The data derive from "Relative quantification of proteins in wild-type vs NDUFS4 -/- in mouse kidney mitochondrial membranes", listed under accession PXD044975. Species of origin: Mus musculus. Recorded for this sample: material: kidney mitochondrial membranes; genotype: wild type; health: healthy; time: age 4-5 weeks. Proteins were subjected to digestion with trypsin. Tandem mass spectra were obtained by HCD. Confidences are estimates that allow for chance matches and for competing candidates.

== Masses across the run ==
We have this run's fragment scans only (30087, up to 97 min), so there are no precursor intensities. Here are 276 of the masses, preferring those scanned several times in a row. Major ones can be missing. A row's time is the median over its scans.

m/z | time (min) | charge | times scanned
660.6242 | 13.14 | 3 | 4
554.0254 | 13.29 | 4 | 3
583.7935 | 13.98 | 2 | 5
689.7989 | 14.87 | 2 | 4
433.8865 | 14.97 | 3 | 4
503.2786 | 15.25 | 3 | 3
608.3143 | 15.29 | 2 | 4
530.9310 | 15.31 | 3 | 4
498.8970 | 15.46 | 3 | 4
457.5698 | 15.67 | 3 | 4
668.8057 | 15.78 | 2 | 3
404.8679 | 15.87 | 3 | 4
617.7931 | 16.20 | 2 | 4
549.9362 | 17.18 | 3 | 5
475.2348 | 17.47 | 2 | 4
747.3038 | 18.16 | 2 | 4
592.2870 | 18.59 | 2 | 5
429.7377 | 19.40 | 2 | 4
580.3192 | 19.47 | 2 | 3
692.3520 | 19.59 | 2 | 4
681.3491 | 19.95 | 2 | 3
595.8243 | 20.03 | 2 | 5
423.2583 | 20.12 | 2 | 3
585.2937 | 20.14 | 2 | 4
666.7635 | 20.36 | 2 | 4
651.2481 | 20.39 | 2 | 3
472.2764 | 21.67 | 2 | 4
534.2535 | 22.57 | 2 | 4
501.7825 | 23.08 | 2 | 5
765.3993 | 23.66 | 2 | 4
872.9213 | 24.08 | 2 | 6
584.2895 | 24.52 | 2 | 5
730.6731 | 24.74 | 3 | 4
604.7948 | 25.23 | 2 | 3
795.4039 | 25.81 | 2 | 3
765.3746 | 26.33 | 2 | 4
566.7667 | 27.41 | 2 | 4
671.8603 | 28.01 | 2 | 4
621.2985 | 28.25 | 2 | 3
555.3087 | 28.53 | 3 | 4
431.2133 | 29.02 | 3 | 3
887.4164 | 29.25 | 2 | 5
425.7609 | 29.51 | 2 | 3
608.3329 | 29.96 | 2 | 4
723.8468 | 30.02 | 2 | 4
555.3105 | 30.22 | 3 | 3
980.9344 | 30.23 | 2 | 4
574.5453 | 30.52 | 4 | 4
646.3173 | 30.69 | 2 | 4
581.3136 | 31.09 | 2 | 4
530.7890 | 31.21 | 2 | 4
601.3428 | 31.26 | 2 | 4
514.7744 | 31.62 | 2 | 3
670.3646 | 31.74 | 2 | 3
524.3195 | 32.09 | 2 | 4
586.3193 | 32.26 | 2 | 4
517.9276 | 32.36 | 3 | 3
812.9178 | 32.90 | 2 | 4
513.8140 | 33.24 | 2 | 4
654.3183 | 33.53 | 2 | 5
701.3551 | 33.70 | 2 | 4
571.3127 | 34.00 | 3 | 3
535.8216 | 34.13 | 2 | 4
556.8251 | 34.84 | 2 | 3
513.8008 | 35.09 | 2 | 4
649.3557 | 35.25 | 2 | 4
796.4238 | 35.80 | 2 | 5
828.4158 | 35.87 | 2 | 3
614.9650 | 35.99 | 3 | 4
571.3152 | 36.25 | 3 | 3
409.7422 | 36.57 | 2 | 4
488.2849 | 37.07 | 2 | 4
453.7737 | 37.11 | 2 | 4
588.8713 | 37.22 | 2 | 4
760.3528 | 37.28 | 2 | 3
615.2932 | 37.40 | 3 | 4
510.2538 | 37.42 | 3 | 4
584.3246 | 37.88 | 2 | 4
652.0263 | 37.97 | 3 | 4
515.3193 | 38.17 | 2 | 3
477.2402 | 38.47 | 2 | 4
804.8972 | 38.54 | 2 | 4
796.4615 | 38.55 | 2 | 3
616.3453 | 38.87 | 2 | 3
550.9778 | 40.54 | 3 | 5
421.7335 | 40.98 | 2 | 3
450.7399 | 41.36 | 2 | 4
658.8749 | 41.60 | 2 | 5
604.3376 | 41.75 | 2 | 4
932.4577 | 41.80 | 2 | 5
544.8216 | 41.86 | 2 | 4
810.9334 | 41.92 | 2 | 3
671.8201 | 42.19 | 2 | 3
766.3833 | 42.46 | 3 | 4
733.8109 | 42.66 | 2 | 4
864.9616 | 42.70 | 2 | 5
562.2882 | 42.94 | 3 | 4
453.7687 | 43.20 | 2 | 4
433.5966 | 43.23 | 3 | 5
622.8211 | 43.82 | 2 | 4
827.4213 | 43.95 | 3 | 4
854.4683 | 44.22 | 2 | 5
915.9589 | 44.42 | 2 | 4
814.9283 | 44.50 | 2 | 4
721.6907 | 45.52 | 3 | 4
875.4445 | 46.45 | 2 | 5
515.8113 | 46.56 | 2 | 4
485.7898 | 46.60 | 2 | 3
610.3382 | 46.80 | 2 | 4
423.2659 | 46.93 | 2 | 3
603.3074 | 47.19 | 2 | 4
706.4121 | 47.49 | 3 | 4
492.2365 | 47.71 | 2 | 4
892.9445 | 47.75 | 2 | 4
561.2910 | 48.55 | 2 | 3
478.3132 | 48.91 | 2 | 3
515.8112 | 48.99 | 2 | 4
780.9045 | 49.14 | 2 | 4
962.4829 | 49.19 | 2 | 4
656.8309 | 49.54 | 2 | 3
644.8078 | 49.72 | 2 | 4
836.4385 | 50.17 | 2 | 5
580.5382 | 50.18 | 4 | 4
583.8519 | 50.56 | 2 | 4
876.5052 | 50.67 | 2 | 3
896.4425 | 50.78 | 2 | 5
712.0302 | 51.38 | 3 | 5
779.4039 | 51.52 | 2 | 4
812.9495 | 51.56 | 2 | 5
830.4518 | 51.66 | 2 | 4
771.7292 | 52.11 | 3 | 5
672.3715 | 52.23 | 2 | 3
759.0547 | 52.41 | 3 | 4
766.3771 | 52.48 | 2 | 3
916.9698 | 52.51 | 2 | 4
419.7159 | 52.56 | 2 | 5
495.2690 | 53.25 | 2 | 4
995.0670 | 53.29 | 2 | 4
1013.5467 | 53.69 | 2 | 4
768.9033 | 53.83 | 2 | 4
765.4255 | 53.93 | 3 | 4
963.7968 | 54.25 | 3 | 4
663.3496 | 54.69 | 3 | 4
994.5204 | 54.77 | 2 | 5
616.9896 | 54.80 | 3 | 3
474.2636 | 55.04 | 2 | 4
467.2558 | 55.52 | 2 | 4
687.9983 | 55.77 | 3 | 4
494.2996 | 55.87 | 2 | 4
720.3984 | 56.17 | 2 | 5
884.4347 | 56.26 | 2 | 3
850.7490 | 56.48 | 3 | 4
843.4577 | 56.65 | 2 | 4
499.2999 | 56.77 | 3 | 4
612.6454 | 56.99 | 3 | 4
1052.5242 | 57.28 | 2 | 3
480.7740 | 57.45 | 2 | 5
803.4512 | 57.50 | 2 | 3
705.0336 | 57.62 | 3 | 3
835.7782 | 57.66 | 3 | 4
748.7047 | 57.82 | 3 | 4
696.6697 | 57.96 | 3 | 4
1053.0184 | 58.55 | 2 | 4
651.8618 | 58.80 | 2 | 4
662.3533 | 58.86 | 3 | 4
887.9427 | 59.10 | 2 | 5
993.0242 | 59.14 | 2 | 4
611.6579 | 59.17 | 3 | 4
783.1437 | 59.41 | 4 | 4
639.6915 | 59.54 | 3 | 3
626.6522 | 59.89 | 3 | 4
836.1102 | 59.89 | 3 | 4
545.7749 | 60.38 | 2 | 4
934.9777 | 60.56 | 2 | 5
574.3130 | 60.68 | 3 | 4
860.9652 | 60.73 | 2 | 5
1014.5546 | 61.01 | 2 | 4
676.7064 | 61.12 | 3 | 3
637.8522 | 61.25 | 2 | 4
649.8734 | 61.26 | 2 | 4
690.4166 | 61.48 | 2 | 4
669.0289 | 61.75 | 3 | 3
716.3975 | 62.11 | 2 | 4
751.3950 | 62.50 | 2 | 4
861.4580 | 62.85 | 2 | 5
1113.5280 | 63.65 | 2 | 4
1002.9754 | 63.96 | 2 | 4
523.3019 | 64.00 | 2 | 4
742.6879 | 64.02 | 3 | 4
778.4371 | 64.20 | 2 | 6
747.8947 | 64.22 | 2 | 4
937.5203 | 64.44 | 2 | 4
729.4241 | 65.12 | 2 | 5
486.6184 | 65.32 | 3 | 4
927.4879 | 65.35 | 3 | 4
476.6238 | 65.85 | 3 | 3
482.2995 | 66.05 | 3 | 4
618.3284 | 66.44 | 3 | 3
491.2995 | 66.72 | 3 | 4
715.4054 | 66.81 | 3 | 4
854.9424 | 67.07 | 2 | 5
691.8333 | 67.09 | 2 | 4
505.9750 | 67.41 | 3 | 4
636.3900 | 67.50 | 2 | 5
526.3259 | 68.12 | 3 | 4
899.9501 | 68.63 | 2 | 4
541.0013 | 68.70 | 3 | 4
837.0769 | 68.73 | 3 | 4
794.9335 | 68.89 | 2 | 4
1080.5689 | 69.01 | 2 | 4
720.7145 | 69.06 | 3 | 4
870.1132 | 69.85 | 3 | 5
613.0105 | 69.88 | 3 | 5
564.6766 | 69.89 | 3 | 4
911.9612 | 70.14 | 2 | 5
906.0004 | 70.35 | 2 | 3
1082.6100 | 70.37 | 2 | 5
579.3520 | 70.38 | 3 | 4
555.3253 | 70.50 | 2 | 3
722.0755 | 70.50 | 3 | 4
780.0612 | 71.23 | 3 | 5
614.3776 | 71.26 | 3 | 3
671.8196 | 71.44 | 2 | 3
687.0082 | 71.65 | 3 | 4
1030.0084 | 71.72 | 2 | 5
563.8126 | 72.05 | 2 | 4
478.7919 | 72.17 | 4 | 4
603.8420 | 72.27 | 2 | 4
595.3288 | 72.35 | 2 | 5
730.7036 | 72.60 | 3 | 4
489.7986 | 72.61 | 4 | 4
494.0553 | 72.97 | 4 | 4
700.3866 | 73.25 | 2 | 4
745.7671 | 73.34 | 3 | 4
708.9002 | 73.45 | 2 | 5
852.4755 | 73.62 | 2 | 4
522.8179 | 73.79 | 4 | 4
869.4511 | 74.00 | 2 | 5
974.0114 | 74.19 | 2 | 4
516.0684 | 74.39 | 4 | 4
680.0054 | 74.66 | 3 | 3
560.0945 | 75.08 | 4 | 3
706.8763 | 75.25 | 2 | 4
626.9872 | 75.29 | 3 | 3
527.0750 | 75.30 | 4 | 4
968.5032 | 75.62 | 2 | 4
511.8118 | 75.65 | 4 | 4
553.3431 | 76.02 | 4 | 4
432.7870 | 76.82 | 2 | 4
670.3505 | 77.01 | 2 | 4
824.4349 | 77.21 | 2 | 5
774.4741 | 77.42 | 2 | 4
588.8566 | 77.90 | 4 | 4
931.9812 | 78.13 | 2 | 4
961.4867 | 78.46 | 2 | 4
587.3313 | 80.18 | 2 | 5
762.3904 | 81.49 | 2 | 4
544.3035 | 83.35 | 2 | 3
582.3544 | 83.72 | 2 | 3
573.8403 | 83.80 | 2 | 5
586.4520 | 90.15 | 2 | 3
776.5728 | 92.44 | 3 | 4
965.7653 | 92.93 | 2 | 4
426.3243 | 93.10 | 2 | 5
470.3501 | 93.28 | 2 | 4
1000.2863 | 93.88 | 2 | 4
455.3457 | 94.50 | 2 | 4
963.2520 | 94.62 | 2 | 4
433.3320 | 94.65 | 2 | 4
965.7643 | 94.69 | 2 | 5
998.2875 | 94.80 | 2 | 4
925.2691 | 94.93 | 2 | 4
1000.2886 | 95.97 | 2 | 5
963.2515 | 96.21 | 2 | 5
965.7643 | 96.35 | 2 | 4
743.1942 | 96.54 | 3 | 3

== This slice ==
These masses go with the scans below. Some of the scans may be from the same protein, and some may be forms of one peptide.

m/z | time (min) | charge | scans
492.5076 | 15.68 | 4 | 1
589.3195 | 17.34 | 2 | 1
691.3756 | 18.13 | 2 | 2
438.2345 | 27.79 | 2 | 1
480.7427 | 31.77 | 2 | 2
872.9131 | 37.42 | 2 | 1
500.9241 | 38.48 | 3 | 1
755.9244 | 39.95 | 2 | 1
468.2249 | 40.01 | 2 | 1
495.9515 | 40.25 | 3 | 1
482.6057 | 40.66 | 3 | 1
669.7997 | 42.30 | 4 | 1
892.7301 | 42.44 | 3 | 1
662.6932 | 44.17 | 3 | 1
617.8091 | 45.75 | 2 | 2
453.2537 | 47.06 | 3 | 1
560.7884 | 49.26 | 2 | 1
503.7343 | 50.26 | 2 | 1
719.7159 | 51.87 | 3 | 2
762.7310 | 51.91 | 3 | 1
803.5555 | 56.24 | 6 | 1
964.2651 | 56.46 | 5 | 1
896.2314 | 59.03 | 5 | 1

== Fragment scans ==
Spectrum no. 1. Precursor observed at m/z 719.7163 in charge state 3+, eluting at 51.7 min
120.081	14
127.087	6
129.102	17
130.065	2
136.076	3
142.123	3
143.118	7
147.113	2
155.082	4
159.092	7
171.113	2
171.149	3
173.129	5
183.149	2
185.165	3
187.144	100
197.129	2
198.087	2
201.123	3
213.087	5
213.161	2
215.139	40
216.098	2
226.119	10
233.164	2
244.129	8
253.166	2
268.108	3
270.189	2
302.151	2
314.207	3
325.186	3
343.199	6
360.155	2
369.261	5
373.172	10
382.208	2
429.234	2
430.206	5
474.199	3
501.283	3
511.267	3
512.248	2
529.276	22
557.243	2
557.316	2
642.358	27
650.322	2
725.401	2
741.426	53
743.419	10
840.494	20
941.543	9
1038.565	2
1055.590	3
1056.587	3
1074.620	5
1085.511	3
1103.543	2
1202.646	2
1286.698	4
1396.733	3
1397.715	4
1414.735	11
Best match: TLVDKWPDFNTVVIRPQE
Estimated confidence: confident, 99%
Protein: Glycine N-acyltransferase-like protein Keg1 (Keg1, Q9DCY0)
Peaks accounted for: 373.172 is y(3) | 529.276 is y(4) | 642.358 is y(5) | 741.426 is y(6) | 840.494 is y(7) | 941.543 is y(8) | 1055.590 is y(9) | 1202.646 is y(10) | 1414.735 is y(12) | 215.139 is b(2) | 314.207 is b(3) | 429.234 is b(4) | 743.419 is b(6) | 511.267 is y(4)-H2O | 512.248 is y(4)-NH3 | 1038.565 is y(9)-NH3 | 1396.733 is y(12)-H2O | 1397.715 is y(12)-NH3 | 197.129 is b(2)-H2O | 725.401 is b(6)-H2O | 650.322 is b(11)-H2O^2 | 187.144 is a(2) | 173.129 is internal-TV-CO | 185.165 is internal-LV-CO | 198.087 is internal-NT-H2O | 201.123 is internal-TV | 213.087 is internal-PD | 213.161 is internal-LV | 216.098 is internal-NT | 226.119 is internal-PQ | 244.129 is internal-DK | 343.199 is internal-VDK | 360.155 is internal-PDF | 369.261 is internal-VIR | 430.206 is internal-DKW | 474.199 is internal-PDFN | 120.081 is imm F | 159.092 is imm W | 1056.587 is y(9) M+1

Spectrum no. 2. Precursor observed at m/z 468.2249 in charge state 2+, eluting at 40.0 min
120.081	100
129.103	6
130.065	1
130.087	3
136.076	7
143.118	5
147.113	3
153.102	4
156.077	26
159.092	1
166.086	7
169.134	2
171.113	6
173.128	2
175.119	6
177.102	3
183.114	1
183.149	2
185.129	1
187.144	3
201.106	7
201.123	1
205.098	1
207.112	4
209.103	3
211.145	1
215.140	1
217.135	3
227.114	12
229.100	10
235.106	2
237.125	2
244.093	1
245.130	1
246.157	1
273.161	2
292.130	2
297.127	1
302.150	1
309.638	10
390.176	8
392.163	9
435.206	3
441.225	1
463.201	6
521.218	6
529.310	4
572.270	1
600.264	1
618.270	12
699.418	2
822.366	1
Best match: LGFPMYAH
Estimated confidence: confident, 99%
Protein: Glycine N-acyltransferase-like protein Keg1 (Keg1, Q9DCY0)
Peaks accounted for: 156.077 is y(1) | 227.114 is y(2) | 390.176 is y(3) | 521.218 is y(4) | 618.270 is y(5) | 309.638 is y(5)^2 | 822.366 is y(7) | 171.113 is b(2) | 209.103 is y(2)-H2O | 153.102 is b(2)-H2O | 143.118 is a(2) | 177.102 is internal-GF-CO | 201.106 is internal-PM-CO | 205.098 is internal-GF | 207.112 is internal-YA-CO | 217.135 is internal-FP-CO | 229.100 is internal-PM | 235.106 is internal-YA | 245.130 is internal-FP | 302.150 is internal-GFP | 392.163 is internal-PMY | 463.201 is internal-PMYA | 120.081 is imm F | 136.076 is imm Y

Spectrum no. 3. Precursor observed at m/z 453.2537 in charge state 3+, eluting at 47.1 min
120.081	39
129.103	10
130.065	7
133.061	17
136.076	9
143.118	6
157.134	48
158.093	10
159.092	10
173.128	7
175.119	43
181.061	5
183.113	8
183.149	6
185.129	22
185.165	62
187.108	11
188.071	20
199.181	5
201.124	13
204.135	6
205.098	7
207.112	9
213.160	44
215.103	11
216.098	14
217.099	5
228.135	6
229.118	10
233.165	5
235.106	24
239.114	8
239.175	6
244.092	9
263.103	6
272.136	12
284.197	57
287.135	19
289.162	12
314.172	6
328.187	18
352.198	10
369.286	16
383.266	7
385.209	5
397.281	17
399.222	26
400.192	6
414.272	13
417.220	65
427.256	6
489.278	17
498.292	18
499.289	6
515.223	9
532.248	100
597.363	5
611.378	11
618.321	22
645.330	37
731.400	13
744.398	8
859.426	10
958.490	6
Best match: SQALQVLENSLR
Estimated confidence: fairly confident, 90%
Protein: Glycine N-acyltransferase-like protein Keg1 (Keg1, Q9DCY0)
Peaks accounted for: 175.119 is y(1) | 489.278 is y(4) | 618.321 is y(5) | 731.400 is y(6) | 216.098 is b(2) | 287.135 is b(3) | 158.093 is y(1)-NH3 | 217.099 is b(2) M+1

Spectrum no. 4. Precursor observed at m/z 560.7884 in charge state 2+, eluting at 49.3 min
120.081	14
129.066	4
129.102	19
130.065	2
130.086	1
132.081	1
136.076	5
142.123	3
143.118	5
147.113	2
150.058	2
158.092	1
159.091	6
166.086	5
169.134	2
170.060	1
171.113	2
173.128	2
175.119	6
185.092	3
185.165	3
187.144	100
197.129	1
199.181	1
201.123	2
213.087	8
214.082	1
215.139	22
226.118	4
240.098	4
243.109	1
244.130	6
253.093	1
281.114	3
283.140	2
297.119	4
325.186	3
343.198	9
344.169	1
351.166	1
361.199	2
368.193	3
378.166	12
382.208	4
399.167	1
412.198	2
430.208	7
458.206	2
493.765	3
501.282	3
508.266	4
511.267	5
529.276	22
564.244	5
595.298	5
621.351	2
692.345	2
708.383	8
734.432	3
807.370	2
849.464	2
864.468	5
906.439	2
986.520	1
Compared with scan 1, this peptide measures about 1036.56 Da lighter. Recurring here: scan 1's b(2). Moved by the same mass: scan 1's y(10) to 166.086 (y(1) here), y(12) to 378.166 (y(3) here).
Best match: TLVDKWPDF
Estimated confidence: confident, 99%
Protein: Glycine N-acyltransferase-like protein Keg1 (Keg1, Q9DCY0)
Peaks accounted for: 166.086 is y(1) | 281.114 is y(2) | 378.166 is y(3) | 564.244 is y(4) | 692.345 is y(5) | 807.370 is y(6) | 906.439 is y(7) | 215.139 is b(2) | 197.129 is b(2)-H2O | 187.144 is a(2) | 185.092 is internal-PD-CO | 213.087 is internal-PD | 244.130 is internal-DK | 343.198 is internal-VDK | 399.167 is internal-WPD | 430.208 is internal-DKW | 529.276 is internal-VDKW | 120.081 is imm F | 159.091 is imm W

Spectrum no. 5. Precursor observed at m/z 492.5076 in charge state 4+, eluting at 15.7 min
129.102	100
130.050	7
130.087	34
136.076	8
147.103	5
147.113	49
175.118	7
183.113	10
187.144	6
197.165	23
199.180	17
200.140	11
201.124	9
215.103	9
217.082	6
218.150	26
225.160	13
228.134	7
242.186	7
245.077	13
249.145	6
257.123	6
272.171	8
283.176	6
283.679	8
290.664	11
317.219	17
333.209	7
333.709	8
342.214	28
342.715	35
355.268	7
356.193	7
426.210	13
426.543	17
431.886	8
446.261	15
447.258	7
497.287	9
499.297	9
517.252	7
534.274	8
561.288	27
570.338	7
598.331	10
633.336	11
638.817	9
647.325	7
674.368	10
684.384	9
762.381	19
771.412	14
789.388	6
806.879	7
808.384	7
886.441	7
Best match: KIIKDGEQHEDLN(+0.98)EVAK
Estimated confidence: confident, 99%
Protein: Apoptosis-inducing factor 1, mitochondrial (Aifm1, Q9Z0X1)
Peaks accounted for: 147.113 is y(1) | 218.150 is y(2) | 317.219 is y(3) | 446.261 is y(4) | 561.288 is y(5) | 674.368 is y(6) | 806.879 is y(14)^2 | 242.186 is b(2) | 355.268 is b(3) | 647.325 is b(11)^2 | 431.886 is b(11)^3 | 129.102 is y(1)-H2O | 130.087 is y(1)-NH3 | 200.140 is y(2)-H2O | 201.124 is y(2)-NH3 | 225.160 is b(2)-NH3 | 638.817 is b(11)-NH3^2

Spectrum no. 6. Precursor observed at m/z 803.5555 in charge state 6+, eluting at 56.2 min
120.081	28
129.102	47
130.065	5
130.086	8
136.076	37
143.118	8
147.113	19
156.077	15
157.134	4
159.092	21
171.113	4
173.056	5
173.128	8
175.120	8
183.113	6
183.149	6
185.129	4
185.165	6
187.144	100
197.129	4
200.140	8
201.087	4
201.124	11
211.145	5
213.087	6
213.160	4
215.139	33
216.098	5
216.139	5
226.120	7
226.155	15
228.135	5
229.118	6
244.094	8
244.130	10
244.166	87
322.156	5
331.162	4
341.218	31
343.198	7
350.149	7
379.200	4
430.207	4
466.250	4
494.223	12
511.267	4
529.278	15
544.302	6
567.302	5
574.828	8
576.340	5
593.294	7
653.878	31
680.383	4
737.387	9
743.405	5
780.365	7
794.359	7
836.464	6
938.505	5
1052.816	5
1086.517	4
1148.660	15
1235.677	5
Best match: TLVDKWPDFNTVVIRPQEEDMTDDLDHYNNTYLVYSKDPK isolated at M+2
Estimated confidence: tentative, 45%
Protein: Glycine N-acyltransferase-like protein Keg1 (Keg1, Q9DCY0), if the peptide is right
Peaks accounted for: 147.113 is y(1) | 244.166 is y(2) | 737.387 is y(6) | 836.464 is y(7) | 215.139 is b(2) | 743.405 is b(6) | 129.102 is y(1)-H2O | 130.086 is y(1)-NH3 | 226.155 is y(2)-H2O | 197.129 is b(2)-H2O | 187.144 is a(2) | 173.128 is internal-TV-CO | 183.113 is internal-TV-H2O | 185.165 is internal-LV-CO | 201.124 is internal-TV | 213.087 is internal-PD | 213.160 is internal-LV | 216.098 is internal-NT | 226.120 is internal-PQ | 229.118 is internal-DL | 244.130 is internal-DK | 331.162 is internal-SKD | 343.198 is internal-VDK | 379.200 is internal-YSK | 430.207 is internal-DKW | 494.223 is internal-YSKD | 511.267 is internal-RPQE | 529.278 is internal-VDKW | 120.081 is imm F | 136.076 is imm Y | 159.092 is imm W

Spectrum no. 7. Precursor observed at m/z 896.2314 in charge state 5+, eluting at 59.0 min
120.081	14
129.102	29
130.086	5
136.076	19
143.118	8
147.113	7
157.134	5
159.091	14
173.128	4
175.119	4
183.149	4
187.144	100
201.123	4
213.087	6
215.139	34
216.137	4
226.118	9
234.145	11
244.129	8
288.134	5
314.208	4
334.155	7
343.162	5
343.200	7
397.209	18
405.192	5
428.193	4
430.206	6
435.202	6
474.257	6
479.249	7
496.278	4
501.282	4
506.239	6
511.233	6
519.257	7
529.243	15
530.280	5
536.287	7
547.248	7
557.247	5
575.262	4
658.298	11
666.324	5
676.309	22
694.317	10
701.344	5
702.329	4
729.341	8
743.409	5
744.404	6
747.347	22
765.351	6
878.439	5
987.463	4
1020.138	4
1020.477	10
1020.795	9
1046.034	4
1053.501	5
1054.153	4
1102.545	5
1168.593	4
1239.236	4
Best match: TLVDKWPDFNTVVIRPQEEDMTDDLDHYNNTYLVYSK isolated at M+3
Estimated confidence: fairly confident, 85%
Protein: Glycine N-acyltransferase-like protein Keg1 (Keg1, Q9DCY0)
Peaks accounted for: 147.113 is y(1) | 234.145 is y(2) | 397.209 is y(3) | 496.278 is y(4) | 701.344 is y(11)^2 | 506.239 is y(12)^3 | 1020.138 is y(25)^3 | 215.139 is b(2) | 314.208 is b(3) | 743.409 is b(6) | 129.102 is y(1)-H2O | 130.086 is y(1)-NH3 | 216.137 is y(2)-H2O | 479.249 is y(4)-NH3 | 187.144 is a(2) | 173.128 is internal-TV-CO | 201.123 is internal-TV | 213.087 is internal-PD | 226.118 is internal-PQ | 244.129 is internal-DK | 343.200 is internal-VDK | 430.206 is internal-DKW | 529.243 is internal-LDHY | 120.081 is imm F | 136.076 is imm Y | 159.091 is imm W | 1020.477 is y(25)^3 M+1

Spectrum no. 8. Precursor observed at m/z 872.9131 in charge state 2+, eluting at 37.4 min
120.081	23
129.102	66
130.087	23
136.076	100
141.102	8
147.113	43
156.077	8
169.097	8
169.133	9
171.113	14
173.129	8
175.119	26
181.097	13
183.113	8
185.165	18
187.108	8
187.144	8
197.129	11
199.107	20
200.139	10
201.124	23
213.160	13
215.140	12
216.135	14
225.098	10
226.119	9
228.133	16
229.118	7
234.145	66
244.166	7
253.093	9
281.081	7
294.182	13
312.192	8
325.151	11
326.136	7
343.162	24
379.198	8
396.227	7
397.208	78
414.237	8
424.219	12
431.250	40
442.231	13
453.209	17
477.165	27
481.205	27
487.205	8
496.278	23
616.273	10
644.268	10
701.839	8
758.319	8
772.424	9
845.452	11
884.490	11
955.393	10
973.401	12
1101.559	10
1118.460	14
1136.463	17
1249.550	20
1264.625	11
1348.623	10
Best match: DLDHYNNTYLVYSK
Estimated confidence: confident, 99%
Protein: Glycine N-acyltransferase-like protein Keg1 (Keg1, Q9DCY0)
Peaks accounted for: 147.113 is y(1) | 234.145 is y(2) | 397.208 is y(3) | 496.278 is y(4) | 772.424 is y(6) | 1101.559 is y(9) | 1264.625 is y(10) | 229.118 is b(2) | 481.205 is b(4) | 644.268 is b(5) | 758.319 is b(6) | 973.401 is b(8) | 487.205 is b(8)^2 | 1136.463 is b(9) | 1249.550 is b(10) | 1348.623 is b(11) | 129.102 is y(1)-H2O | 130.087 is y(1)-NH3 | 216.135 is y(2)-H2O | 379.198 is y(3)-H2O | 326.136 is b(3)-H2O | 955.393 is b(8)-H2O | 1118.460 is b(9)-H2O | 616.273 is b(10)-H2O^2 | 201.124 is a(2) | 453.209 is a(4) | 185.165 is internal-LV-CO | 213.160 is internal-LV | 225.098 is internal-DH-CO | 253.093 is internal-DH | 136.076 is imm Y

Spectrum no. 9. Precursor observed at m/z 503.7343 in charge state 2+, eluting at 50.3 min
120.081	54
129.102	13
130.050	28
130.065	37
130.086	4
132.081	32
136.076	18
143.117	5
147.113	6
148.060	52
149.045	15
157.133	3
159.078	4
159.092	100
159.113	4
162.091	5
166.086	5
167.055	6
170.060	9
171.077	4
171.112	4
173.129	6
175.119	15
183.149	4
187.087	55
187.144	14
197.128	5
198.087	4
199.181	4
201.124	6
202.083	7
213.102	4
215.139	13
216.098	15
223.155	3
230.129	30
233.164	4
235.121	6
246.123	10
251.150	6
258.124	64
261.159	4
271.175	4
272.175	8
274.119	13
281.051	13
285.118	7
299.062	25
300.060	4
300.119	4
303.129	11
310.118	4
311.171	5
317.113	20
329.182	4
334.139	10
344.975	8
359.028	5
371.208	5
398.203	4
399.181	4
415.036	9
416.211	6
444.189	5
Best match: AWITNSWE
Estimated confidence: fairly confident, 90%
Protein: Short-chain specific acyl-CoA dehydrogenase, mitochondrial (Acads, Q07417)
Peaks accounted for: 148.060 is y(1) | 334.139 is y(2) | 258.124 is b(2) | 371.208 is b(3) | 130.050 is y(1)-H2O | 230.129 is a(2) | 285.118 is internal-TNS-H2O | 303.129 is internal-TNS | 311.171 is internal-ITN-H2O | 329.182 is internal-ITN | 416.211 is internal-ITNS | 159.092 is imm W

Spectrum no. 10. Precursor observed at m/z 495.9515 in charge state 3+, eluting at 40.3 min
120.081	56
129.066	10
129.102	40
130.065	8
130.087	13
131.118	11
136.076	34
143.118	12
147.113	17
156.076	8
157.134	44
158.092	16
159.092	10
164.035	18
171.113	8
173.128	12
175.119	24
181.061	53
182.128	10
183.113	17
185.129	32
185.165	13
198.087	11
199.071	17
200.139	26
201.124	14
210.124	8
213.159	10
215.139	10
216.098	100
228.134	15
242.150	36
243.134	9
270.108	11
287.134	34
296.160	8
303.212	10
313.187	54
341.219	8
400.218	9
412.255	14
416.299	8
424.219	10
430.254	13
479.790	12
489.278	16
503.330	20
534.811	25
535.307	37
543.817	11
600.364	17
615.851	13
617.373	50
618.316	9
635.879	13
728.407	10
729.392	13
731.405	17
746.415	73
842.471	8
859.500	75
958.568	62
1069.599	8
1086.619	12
Against scan 3, the neutral mass is about 128.09 Da heavier. Shared peaks include that scan's b(2) and b(3). Shifted by that mass: that scan's y(1) to 303.212 (y(2) here), y(4) to 617.373 (y(5) here), y(5) to 746.415 (y(6) here), y(6) to 859.500 (y(7) here).
Best match: SQALQVLENSLRK
Estimated confidence: confident, 99%
Protein: Glycine N-acyltransferase-like protein Keg1 (Keg1, Q9DCY0)
Peaks accounted for: 147.113 is y(1) | 303.212 is y(2) | 416.299 is y(3) | 503.330 is y(4) | 617.373 is y(5) | 746.415 is y(6) | 859.500 is y(7) | 430.254 is y(7)^2 | 958.568 is y(8) | 479.790 is y(8)^2 | 1086.619 is y(9) | 543.817 is y(9)^2 | 600.364 is y(10)^2 | 635.879 is y(11)^2 | 216.098 is b(2) | 287.134 is b(3) | 400.218 is b(4) | 129.102 is y(1)-H2O | 130.087 is y(1)-NH3 | 200.139 is y(3)-NH3^2 | 728.407 is y(6)-H2O | 729.392 is y(6)-NH3 | 842.471 is y(7)-NH3 | 1069.599 is y(9)-NH3 | 534.811 is y(9)-H2O^2 | 535.307 is y(9)-NH3^2 | 198.087 is b(2)-H2O | 199.071 is b(2)-NH3 | 270.108 is b(3)-NH3 | 157.134 is internal-AL-CO | 173.128 is internal-SL-CO | 183.113 is internal-SL-H2O | 185.129 is internal-AL | 185.165 is internal-VL-CO | 201.124 is internal-SL | 213.159 is internal-VL | 215.139 is internal-LE-CO | 228.134 is internal-QV | 242.150 is internal-LQ | 243.134 is internal-LE | 313.187 is internal-QAL | 341.219 is internal-LQV | 412.255 is internal-ALQV

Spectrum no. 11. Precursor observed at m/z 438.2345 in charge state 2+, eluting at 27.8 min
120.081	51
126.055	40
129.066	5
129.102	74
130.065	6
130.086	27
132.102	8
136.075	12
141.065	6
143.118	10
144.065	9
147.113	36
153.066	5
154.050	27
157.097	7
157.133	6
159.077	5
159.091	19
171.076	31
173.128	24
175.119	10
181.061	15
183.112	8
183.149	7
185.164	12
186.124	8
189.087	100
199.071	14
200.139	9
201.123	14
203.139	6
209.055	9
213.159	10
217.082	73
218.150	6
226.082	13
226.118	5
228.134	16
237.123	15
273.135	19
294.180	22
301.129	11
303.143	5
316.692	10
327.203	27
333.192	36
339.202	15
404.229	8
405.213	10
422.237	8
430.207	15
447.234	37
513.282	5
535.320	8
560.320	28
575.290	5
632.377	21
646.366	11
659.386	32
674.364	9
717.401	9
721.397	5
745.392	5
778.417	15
Best match: SEVINWK
Estimated confidence: confident, 99%
Protein: Glycine N-acyltransferase-like protein Keg1 (Keg1, Q9DCY0) (or a close relative)
Peaks accounted for: 147.113 is y(1) | 333.192 is y(2) | 447.234 is y(3) | 560.320 is y(4) | 659.386 is y(5) | 217.082 is b(2) | 129.102 is y(1)-H2O | 130.086 is y(1)-NH3 | 430.207 is y(3)-NH3 | 199.071 is b(2)-H2O | 189.087 is a(2) | 327.203 is internal-VIN | 513.282 is internal-VINW | 159.091 is imm W

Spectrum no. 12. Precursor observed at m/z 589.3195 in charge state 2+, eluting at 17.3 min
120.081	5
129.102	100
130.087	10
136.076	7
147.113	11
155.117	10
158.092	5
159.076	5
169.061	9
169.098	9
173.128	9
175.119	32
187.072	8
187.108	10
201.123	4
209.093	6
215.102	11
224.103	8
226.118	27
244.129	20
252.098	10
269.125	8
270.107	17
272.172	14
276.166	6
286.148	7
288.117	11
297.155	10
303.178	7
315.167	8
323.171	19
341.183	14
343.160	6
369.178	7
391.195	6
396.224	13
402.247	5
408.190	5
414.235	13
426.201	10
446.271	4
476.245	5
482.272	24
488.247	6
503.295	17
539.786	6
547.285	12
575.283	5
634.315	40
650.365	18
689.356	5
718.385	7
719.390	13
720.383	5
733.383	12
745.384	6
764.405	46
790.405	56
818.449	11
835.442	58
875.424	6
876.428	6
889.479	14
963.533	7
Best match: VDKANFTVQR
Estimated confidence: confident, 99%
Protein: Glycine N-acyltransferase-like protein Keg1 (Keg1, Q9DCY0)
Peaks accounted for: 175.119 is y(1) | 303.178 is y(2) | 402.247 is y(3) | 503.295 is y(4) | 650.365 is y(5) | 764.405 is y(6) | 835.442 is y(7) | 963.533 is y(8) | 482.272 is y(8)^2 | 539.786 is y(9)^2 | 215.102 is b(2) | 414.235 is b(4) | 158.092 is y(1)-NH3 | 286.148 is y(2)-NH3 | 396.224 is b(4)-H2O | 187.108 is a(2) | 315.167 is internal-DKA | 120.081 is imm F

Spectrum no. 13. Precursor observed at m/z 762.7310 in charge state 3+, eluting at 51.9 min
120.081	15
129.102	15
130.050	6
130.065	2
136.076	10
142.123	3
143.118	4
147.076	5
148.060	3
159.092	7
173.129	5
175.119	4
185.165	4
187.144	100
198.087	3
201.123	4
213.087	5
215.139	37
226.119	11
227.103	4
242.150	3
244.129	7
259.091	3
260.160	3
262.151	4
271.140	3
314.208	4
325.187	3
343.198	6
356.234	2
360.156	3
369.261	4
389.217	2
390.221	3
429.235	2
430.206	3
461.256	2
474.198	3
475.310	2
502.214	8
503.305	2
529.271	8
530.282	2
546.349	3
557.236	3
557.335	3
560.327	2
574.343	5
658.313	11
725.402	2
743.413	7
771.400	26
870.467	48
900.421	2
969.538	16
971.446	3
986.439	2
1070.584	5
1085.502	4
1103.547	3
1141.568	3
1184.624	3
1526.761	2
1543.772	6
Compared with scan 1, this peptide measures about 129.04 Da heavier. The peaks in common include that scan's b(2), b(3), b(4) and b(6). Shifted by that mass: that scan's y(3) to 502.214 (y(4) here), y(4) to 658.313 (y(5) here), y(5) to 771.400 (y(6) here), y(6) to 870.467 (y(7) here), y(7) to 969.538 (y(8) here).
Best match: TLVDKWPDFNTVVIRPQEE
Estimated confidence: confident, 99%
Protein: Glycine N-acyltransferase-like protein Keg1 (Keg1, Q9DCY0)
Peaks accounted for: 148.060 is y(1) | 502.214 is y(4) | 658.313 is y(5) | 771.400 is y(6) | 870.467 is y(7) | 969.538 is y(8) | 1070.584 is y(9) | 1184.624 is y(10) | 1543.772 is y(13) | 215.139 is b(2) | 314.208 is b(3) | 429.235 is b(4) | 557.335 is b(5) | 743.413 is b(6) | 130.050 is y(1)-H2O | 259.091 is y(2)-H2O | 1526.761 is y(13)-NH3 | 725.402 is b(6)-H2O | 187.144 is a(2) | 173.129 is internal-TV-CO | 201.123 is internal-TV | 213.087 is internal-PD | 226.119 is internal-PQ | 244.129 is internal-DK | 343.198 is internal-VDK | 360.156 is internal-PDF | 369.261 is internal-VIR | 430.206 is internal-DKW | 474.198 is internal-PDFN | 120.081 is imm F | 159.092 is imm W

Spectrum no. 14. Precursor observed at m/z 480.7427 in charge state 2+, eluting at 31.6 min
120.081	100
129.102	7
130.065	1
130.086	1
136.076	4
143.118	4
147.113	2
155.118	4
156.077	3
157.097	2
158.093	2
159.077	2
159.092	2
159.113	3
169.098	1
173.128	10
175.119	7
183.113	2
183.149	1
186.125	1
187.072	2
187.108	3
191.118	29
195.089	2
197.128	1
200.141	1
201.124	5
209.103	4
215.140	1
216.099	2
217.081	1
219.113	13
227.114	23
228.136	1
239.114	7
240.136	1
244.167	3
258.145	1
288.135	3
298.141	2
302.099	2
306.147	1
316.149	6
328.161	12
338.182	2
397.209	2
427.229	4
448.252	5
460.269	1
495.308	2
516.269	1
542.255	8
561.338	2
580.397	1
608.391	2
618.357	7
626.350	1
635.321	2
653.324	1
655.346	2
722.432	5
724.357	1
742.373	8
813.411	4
Best match: FASLDVTHA
Estimated confidence: confident, 99%
Protein: Glycine N-acyltransferase-like protein Keg1 (Keg1, Q9DCY0)
Peaks accounted for: 227.114 is y(2) | 328.161 is y(3) | 427.229 is y(4) | 542.255 is y(5) | 655.346 is y(6) | 742.373 is y(7) | 813.411 is y(8) | 219.113 is b(2) | 306.147 is b(3) | 209.103 is y(2)-H2O | 724.357 is y(7)-H2O | 288.135 is b(3)-H2O | 191.118 is a(2) | 159.077 is internal-AS | 173.128 is internal-SL-CO | 183.113 is internal-SL-H2O | 201.124 is internal-SL | 239.114 is internal-TH | 298.141 is internal-SLD-H2O | 316.149 is internal-SLD | 338.182 is internal-VTH | 120.081 is imm F

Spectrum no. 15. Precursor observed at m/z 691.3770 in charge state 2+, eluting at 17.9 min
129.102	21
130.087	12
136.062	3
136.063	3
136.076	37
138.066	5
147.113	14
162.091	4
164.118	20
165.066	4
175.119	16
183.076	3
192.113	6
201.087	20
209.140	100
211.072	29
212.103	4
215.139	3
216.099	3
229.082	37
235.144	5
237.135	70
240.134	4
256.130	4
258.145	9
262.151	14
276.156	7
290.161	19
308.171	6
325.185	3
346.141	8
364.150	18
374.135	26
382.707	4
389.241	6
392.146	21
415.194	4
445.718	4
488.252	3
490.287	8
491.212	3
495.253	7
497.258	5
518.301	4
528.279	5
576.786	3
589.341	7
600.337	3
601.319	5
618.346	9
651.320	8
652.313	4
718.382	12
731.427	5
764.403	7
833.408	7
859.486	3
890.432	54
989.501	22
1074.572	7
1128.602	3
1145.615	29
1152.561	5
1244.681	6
Best match: HVASQQIQTLEK
Estimated confidence: confident, 99%
Protein: Glycine N-acyltransferase-like protein Keg1 (Keg1, Q9DCY0)
Peaks accounted for: 147.113 is y(1) | 276.156 is y(2) | 389.241 is y(3) | 490.287 is y(4) | 618.346 is y(5) | 731.427 is y(6) | 859.486 is y(7) | 1074.572 is y(9) | 1145.615 is y(10) | 1244.681 is y(11) | 237.135 is b(2) | 308.171 is b(3) | 651.320 is b(6) | 764.403 is b(7) | 382.707 is b(7)^2 | 497.258 is b(9)^2 | 129.102 is y(1)-H2O | 130.087 is y(1)-NH3 | 258.145 is y(2)-H2O | 600.337 is y(5)-H2O | 601.319 is y(5)-NH3 | 290.161 is b(3)-H2O | 488.252 is b(9)-H2O^2 | 209.140 is a(2) | 215.139 is internal-TL | 216.099 is internal-SQ | 415.194 is internal-ASQQ

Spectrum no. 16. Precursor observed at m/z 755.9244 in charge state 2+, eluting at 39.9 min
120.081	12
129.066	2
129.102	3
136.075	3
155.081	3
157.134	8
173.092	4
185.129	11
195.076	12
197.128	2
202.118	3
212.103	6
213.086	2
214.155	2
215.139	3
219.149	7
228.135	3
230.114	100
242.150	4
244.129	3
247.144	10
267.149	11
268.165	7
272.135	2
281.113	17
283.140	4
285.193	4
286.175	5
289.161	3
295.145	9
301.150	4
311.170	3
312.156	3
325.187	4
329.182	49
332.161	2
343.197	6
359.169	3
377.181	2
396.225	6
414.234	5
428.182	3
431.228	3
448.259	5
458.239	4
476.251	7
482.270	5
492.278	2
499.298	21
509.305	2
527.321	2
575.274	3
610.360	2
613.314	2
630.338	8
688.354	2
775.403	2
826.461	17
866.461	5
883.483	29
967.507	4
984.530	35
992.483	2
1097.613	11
Best match: LATQLTGPVMPIRN
Estimated confidence: confident, 99%
Protein: Large ribosomal subunit protein eL13 (Rpl13, P47963)
Peaks accounted for: 289.161 is y(2) | 499.298 is y(4) | 630.338 is y(5) | 826.461 is y(7) | 883.483 is y(8) | 984.530 is y(9) | 1097.613 is y(10) | 185.129 is b(2) | 286.175 is b(3) | 414.234 is b(4) | 527.321 is b(5) | 272.135 is y(2)-NH3 | 482.270 is y(4)-NH3 | 613.314 is y(5)-NH3 | 866.461 is y(8)-NH3 | 967.507 is y(9)-NH3 | 268.165 is b(3)-H2O | 396.225 is b(4)-H2O | 509.305 is b(5)-H2O | 610.360 is b(6)-H2O | 157.134 is a(2) | 283.140 is internal-ATQ-H2O | 301.150 is internal-ATQ | 325.187 is internal-TQL-H2O | 343.197 is internal-TQL

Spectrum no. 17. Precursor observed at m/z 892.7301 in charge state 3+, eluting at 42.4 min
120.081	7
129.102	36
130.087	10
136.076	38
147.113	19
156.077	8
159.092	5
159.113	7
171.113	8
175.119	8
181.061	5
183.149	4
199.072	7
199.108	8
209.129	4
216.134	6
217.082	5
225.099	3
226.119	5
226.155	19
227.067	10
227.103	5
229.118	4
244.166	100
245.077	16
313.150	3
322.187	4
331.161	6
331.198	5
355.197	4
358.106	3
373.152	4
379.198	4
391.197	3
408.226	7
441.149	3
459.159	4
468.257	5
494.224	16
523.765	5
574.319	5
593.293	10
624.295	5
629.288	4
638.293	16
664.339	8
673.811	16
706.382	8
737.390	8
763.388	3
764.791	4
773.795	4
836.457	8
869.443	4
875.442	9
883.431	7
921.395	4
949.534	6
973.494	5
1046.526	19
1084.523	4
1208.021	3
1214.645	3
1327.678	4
Best match: EDMTDDLDHYNNTYLVYSKDPK
Estimated confidence: fairly confident, 90%
Protein: Glycine N-acyltransferase-like protein Keg1 (Keg1, Q9DCY0)
Peaks accounted for: 147.113 is y(1) | 244.166 is y(2) | 574.319 is y(5) | 737.390 is y(6) | 836.457 is y(7) | 949.534 is y(8) | 1327.678 is y(11) | 245.077 is b(2) | 129.102 is y(1)-H2O | 130.087 is y(1)-NH3 | 226.155 is y(2)-H2O | 227.067 is b(2)-H2O | 358.106 is b(3)-H2O | 459.159 is b(4)-H2O | 773.795 is b(13)-H2O^2 | 217.082 is a(2) | 216.134 is internal-SK | 229.118 is internal-DL | 313.150 is internal-SKD-H2O | 331.161 is internal-SKD | 379.198 is internal-YSK | 494.224 is internal-YSKD | 136.076 is imm Y

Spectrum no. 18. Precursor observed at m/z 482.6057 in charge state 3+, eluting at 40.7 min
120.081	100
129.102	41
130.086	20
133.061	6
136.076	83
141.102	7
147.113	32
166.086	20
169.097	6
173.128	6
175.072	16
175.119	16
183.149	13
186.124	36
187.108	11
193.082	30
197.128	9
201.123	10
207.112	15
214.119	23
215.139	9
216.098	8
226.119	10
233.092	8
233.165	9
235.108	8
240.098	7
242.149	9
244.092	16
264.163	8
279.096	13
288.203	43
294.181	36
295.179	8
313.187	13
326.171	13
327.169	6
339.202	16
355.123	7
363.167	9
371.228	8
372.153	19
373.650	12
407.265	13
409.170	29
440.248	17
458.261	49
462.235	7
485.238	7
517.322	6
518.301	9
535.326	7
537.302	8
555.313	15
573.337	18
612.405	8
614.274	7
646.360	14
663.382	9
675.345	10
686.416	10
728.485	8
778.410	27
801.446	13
Best match: N(+0.98)KLTPLDQQLFK
Estimated confidence: confident, 98%
Protein: Glycine N-acyltransferase-like protein Keg1 (Keg1, Q9DCY0)
Peaks accounted for: 147.113 is y(1) | 294.181 is y(2) | 407.265 is y(3) | 535.326 is y(4) | 663.382 is y(5) | 778.410 is y(6) | 458.261 is b(4) | 555.313 is b(5) | 129.102 is y(1)-H2O | 130.086 is y(1)-NH3 | 518.301 is y(4)-NH3 | 646.360 is y(5)-NH3 | 226.119 is b(2)-H2O | 339.202 is b(3)-H2O | 440.248 is b(4)-H2O | 537.302 is b(5)-H2O | 326.171 is internal-PLD | 372.153 is internal-DQQ | 485.238 is internal-LDQQ | 120.081 is imm F

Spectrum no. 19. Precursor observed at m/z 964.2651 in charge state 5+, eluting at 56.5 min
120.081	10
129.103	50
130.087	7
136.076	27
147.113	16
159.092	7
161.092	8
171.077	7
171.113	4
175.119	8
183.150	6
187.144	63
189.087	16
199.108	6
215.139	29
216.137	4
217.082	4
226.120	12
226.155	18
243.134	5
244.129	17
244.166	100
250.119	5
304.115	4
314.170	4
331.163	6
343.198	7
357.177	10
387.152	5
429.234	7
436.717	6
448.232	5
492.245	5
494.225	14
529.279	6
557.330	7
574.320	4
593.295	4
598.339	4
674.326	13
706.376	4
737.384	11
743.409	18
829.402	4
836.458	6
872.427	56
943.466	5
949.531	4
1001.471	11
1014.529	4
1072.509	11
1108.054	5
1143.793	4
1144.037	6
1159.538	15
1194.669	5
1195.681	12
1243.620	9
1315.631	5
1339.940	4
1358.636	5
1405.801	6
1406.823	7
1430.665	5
Best match: TLVDKWPDFNTVVIRPQEEDMTDDLDHYNNTYLVYSKDPK isolated at M+3
Estimated confidence: tentative, 55%
Close rivals: TLVDKWPDFN(+0.98)TVVIRPQEEDMTDDLDHYNNTYLVYSKDPK isolated at M+2 (doubtful, 10%); TLVDKWPDFNTVVIRPQEEDMTDDLDHYN(+0.98)NTYLVYSKDPK isolated at M+2 (doubtful, 10%); TLVDKWPDFNTVVIRPQEEDMTDDLDHYNN(+0.98)TYLVYSKDPK isolated at M+2 (doubtful, 10%)
Deamidation and a 13C precursor both add about 1 Da.
Protein: Glycine N-acyltransferase-like protein Keg1 (Keg1, Q9DCY0)
Peaks accounted for under the best match: 147.113 is y(1) | 244.166 is y(2) | 574.320 is y(5) | 737.384 is y(6) | 836.458 is y(7) | 949.531 is y(8) | 215.139 is b(2) | 429.234 is b(4) | 557.330 is b(5) | 743.409 is b(6) | 872.427 is b(22)^3 | 129.103 is y(1)-H2O | 130.087 is y(1)-NH3 | 226.155 is y(2)-H2O | 187.144 is a(2) | 189.087 is internal-TD-CO | 217.082 is internal-TD | 226.120 is internal-PQ | 244.129 is internal-DK | 331.163 is internal-SKD | 343.198 is internal-VDK | 387.152 is internal-QEE | 492.245 is internal-NTYL | 494.225 is internal-YSKD | 529.279 is internal-VDKW | 120.081 is imm F | 136.076 is imm Y | 159.092 is imm W

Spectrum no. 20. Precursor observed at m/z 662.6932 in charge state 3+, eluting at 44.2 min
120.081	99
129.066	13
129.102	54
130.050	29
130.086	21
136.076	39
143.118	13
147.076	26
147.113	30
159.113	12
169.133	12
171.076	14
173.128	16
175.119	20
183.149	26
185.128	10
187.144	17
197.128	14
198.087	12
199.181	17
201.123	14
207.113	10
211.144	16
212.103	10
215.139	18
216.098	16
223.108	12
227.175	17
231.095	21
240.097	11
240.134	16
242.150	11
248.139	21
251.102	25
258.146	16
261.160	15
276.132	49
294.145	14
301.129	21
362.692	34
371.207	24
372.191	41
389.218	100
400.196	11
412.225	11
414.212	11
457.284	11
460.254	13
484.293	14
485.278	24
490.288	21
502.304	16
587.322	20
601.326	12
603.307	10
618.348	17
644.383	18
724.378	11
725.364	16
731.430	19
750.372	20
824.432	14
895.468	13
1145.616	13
Against scan 15, the neutral mass is about 604.32 Da heavier. Recurring here: that scan's y(1), y(4), y(5), y(6) and y(10).
Best match: QSLIYHVASQQIQTLEK
Estimated confidence: fairly confident, 90%
Protein: Glycine N-acyltransferase-like protein Keg1 (Keg1, Q9DCY0)
Peaks accounted for: 147.113 is y(1) | 490.288 is y(4) | 618.348 is y(5) | 731.430 is y(6) | 1145.616 is y(10) | 216.098 is b(2) | 129.102 is y(1)-H2O | 130.086 is y(1)-NH3 | 258.146 is y(2)-H2O | 198.087 is b(2)-H2O | 587.322 is b(5)-H2O | 724.378 is b(6)-H2O | 725.364 is b(6)-NH3 | 362.692 is b(6)-H2O^2 | 824.432 is b(7)-NH3 | 412.225 is b(7)-H2O^2 | 895.468 is b(8)-NH3 | 400.196 is internal-YHV | 414.212 is internal-IYH | 136.076 is imm Y

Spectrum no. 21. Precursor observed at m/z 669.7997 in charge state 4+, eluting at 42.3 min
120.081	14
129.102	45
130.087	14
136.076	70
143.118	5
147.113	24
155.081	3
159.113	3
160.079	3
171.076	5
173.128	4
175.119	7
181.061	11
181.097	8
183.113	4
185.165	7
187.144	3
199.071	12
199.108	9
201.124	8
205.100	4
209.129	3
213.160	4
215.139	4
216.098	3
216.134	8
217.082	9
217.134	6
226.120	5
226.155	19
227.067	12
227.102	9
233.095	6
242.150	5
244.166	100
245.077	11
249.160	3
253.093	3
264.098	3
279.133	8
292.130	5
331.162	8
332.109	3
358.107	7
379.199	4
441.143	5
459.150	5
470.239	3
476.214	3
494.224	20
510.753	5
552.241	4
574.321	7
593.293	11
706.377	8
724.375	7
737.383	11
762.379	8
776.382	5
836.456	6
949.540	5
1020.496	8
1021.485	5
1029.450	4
The same neutral mass as scan 17, in a different charge state and at about the same time. Shared peaks include scan 17's b(2), y(1), y(2), y(5), y(6), y(7) and y(8).
Best match: EDMTDDLDHYNNTYLVYSKDPK
Estimated confidence: fairly confident, 90%
Protein: Glycine N-acyltransferase-like protein Keg1 (Keg1, Q9DCY0)
Peaks accounted for: 147.113 is y(1) | 244.166 is y(2) | 574.321 is y(5) | 737.383 is y(6) | 836.456 is y(7) | 949.540 is y(8) | 245.077 is b(2) | 129.102 is y(1)-H2O | 130.087 is y(1)-NH3 | 226.155 is y(2)-H2O | 227.067 is b(2)-H2O | 358.107 is b(3)-H2O | 459.150 is b(4)-H2O | 217.082 is a(2) | 185.165 is internal-LV-CO | 205.100 is internal-MT-CO | 213.160 is internal-LV | 216.098 is internal-NT | 216.134 is internal-SK | 233.095 is internal-MT | 253.093 is internal-DH | 331.162 is internal-SKD | 332.109 is internal-TDD | 379.199 is internal-YSK | 494.224 is internal-YSKD | 136.076 is imm Y

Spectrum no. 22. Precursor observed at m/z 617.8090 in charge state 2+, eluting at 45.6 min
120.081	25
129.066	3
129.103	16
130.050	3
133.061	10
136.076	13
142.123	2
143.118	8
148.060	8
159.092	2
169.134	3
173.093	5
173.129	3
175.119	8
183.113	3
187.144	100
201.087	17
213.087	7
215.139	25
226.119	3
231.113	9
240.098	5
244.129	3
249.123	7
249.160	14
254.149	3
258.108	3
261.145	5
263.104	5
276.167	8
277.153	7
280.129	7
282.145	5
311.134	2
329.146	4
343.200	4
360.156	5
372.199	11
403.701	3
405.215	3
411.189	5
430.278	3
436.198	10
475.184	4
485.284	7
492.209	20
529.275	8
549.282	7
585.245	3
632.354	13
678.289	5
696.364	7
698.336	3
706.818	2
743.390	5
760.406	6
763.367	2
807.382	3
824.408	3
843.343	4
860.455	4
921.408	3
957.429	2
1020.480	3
Against scan 4, this peptide measures about 114.04 Da heavier. Shared peaks include that scan's b(2). Moved by the same mass: scan 4's y(1) to 280.129 (y(2) here), y(3) to 492.209 (y(4) here), y(4) to 678.289 (y(5) here), y(6) to 921.408 (y(7) here), y(7) to 1020.480 (y(8) here).
Best match: TLVDKWPDFN
Estimated confidence: confident, 99%
Protein: Glycine N-acyltransferase-like protein Keg1 (Keg1, Q9DCY0)
Peaks accounted for: 133.061 is y(1) | 280.129 is y(2) | 492.209 is y(4) | 678.289 is y(5) | 921.408 is y(7) | 1020.480 is y(8) | 215.139 is b(2) | 263.104 is y(2)-NH3 | 475.184 is y(4)-NH3 | 187.144 is a(2) | 213.087 is internal-PD | 244.129 is internal-DK | 343.200 is internal-VDK | 360.156 is internal-PDF | 529.275 is internal-VDKW | 120.081 is imm F | 159.092 is imm W

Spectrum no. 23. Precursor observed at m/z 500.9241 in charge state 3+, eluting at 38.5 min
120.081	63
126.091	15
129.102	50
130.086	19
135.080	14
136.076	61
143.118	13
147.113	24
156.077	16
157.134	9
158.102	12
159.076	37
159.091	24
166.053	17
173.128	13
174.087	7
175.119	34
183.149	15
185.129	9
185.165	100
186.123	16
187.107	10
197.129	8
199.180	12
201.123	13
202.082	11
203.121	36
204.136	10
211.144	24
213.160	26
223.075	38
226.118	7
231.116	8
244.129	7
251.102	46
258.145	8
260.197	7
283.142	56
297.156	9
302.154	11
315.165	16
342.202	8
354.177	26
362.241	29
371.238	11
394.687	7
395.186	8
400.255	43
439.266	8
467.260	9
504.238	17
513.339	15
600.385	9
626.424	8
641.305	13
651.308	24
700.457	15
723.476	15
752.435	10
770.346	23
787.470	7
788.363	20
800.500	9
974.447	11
Best match: LVNSLWHFGGNEK
Estimated confidence: confident, 99%
Protein: Glycine N-acyltransferase-like protein Keg1 (Keg1, Q9DCY0)
Peaks accounted for: 147.113 is y(1) | 504.238 is y(5) | 651.308 is y(6) | 788.363 is y(7) | 394.687 is y(7)^2 | 974.447 is y(8) | 213.160 is b(2) | 129.102 is y(1)-H2O | 130.086 is y(1)-NH3 | 258.145 is y(2)-H2O | 185.165 is a(2) | 297.156 is internal-NSL-H2O | 315.165 is internal-NSL | 120.081 is imm F | 159.091 is imm W

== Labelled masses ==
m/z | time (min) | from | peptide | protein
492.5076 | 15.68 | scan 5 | KIIKDGEQHEDLN(+0.98)EVAK | Aifm1
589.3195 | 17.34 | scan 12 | VDKANFTVQR | Keg1
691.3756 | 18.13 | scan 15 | HVASQQIQTLEK | Keg1
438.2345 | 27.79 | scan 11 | SEVINWK | Keg1 (or a close relative)
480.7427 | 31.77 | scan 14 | FASLDVTHA | Keg1
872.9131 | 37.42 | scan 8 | DLDHYNNTYLVYSK | Keg1
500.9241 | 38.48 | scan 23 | LVNSLWHFGGNEK | Keg1
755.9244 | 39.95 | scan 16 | LATQLTGPVMPIRN | Rpl13
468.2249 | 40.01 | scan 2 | LGFPMYAH | Keg1
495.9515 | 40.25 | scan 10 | SQALQVLENSLRK | Keg1
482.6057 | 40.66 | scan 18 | N(+0.98)KLTPLDQQLFK | Keg1
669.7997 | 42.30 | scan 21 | EDMTDDLDHYNNTYLVYSKDPK | Keg1
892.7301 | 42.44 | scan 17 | EDMTDDLDHYNNTYLVYSKDPK | Keg1
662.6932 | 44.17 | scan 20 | QSLIYHVASQQIQTLEK | Keg1
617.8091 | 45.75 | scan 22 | TLVDKWPDFN | Keg1
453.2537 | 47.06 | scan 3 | SQALQVLENSLR | Keg1
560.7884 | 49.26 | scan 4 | TLVDKWPDF | Keg1
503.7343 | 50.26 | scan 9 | AWITNSWE | Acads
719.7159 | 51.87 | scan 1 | TLVDKWPDFNTVVIRPQE | Keg1
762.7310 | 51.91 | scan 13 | TLVDKWPDFNTVVIRPQEE | Keg1
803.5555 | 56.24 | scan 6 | TLVDKWPDFNTVVIRPQEEDMTDDLDHYNNTYLVYSKDPK isolated at M+2 (only a guess) | Keg1, if the peptide is right
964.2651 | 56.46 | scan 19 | TLVDKWPDFNTVVIRPQEEDMTDDLDHYNNTYLVYSKDPK isolated at M+3 (uncertain) | Keg1
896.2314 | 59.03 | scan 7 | TLVDKWPDFNTVVIRPQEEDMTDDLDHYNNTYLVYSK isolated at M+3 | Keg1

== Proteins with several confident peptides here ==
- Scans 1, 2, 3, 4, 7, 8, 10, 11, 12, 13, 14, 15, 17, 18, 19, 20, 21, 22 and 23: 18 peptides of Glycine N-acyltransferase-like protein Keg1 (Keg1, Q9DCY0). These scans cover residues 7-19, 44-83, 92-98, 157-177, 179-191 and 239-273 of its 295 residues. 1 of the peptides could also come from a close relative. Scan 6 may belong here too.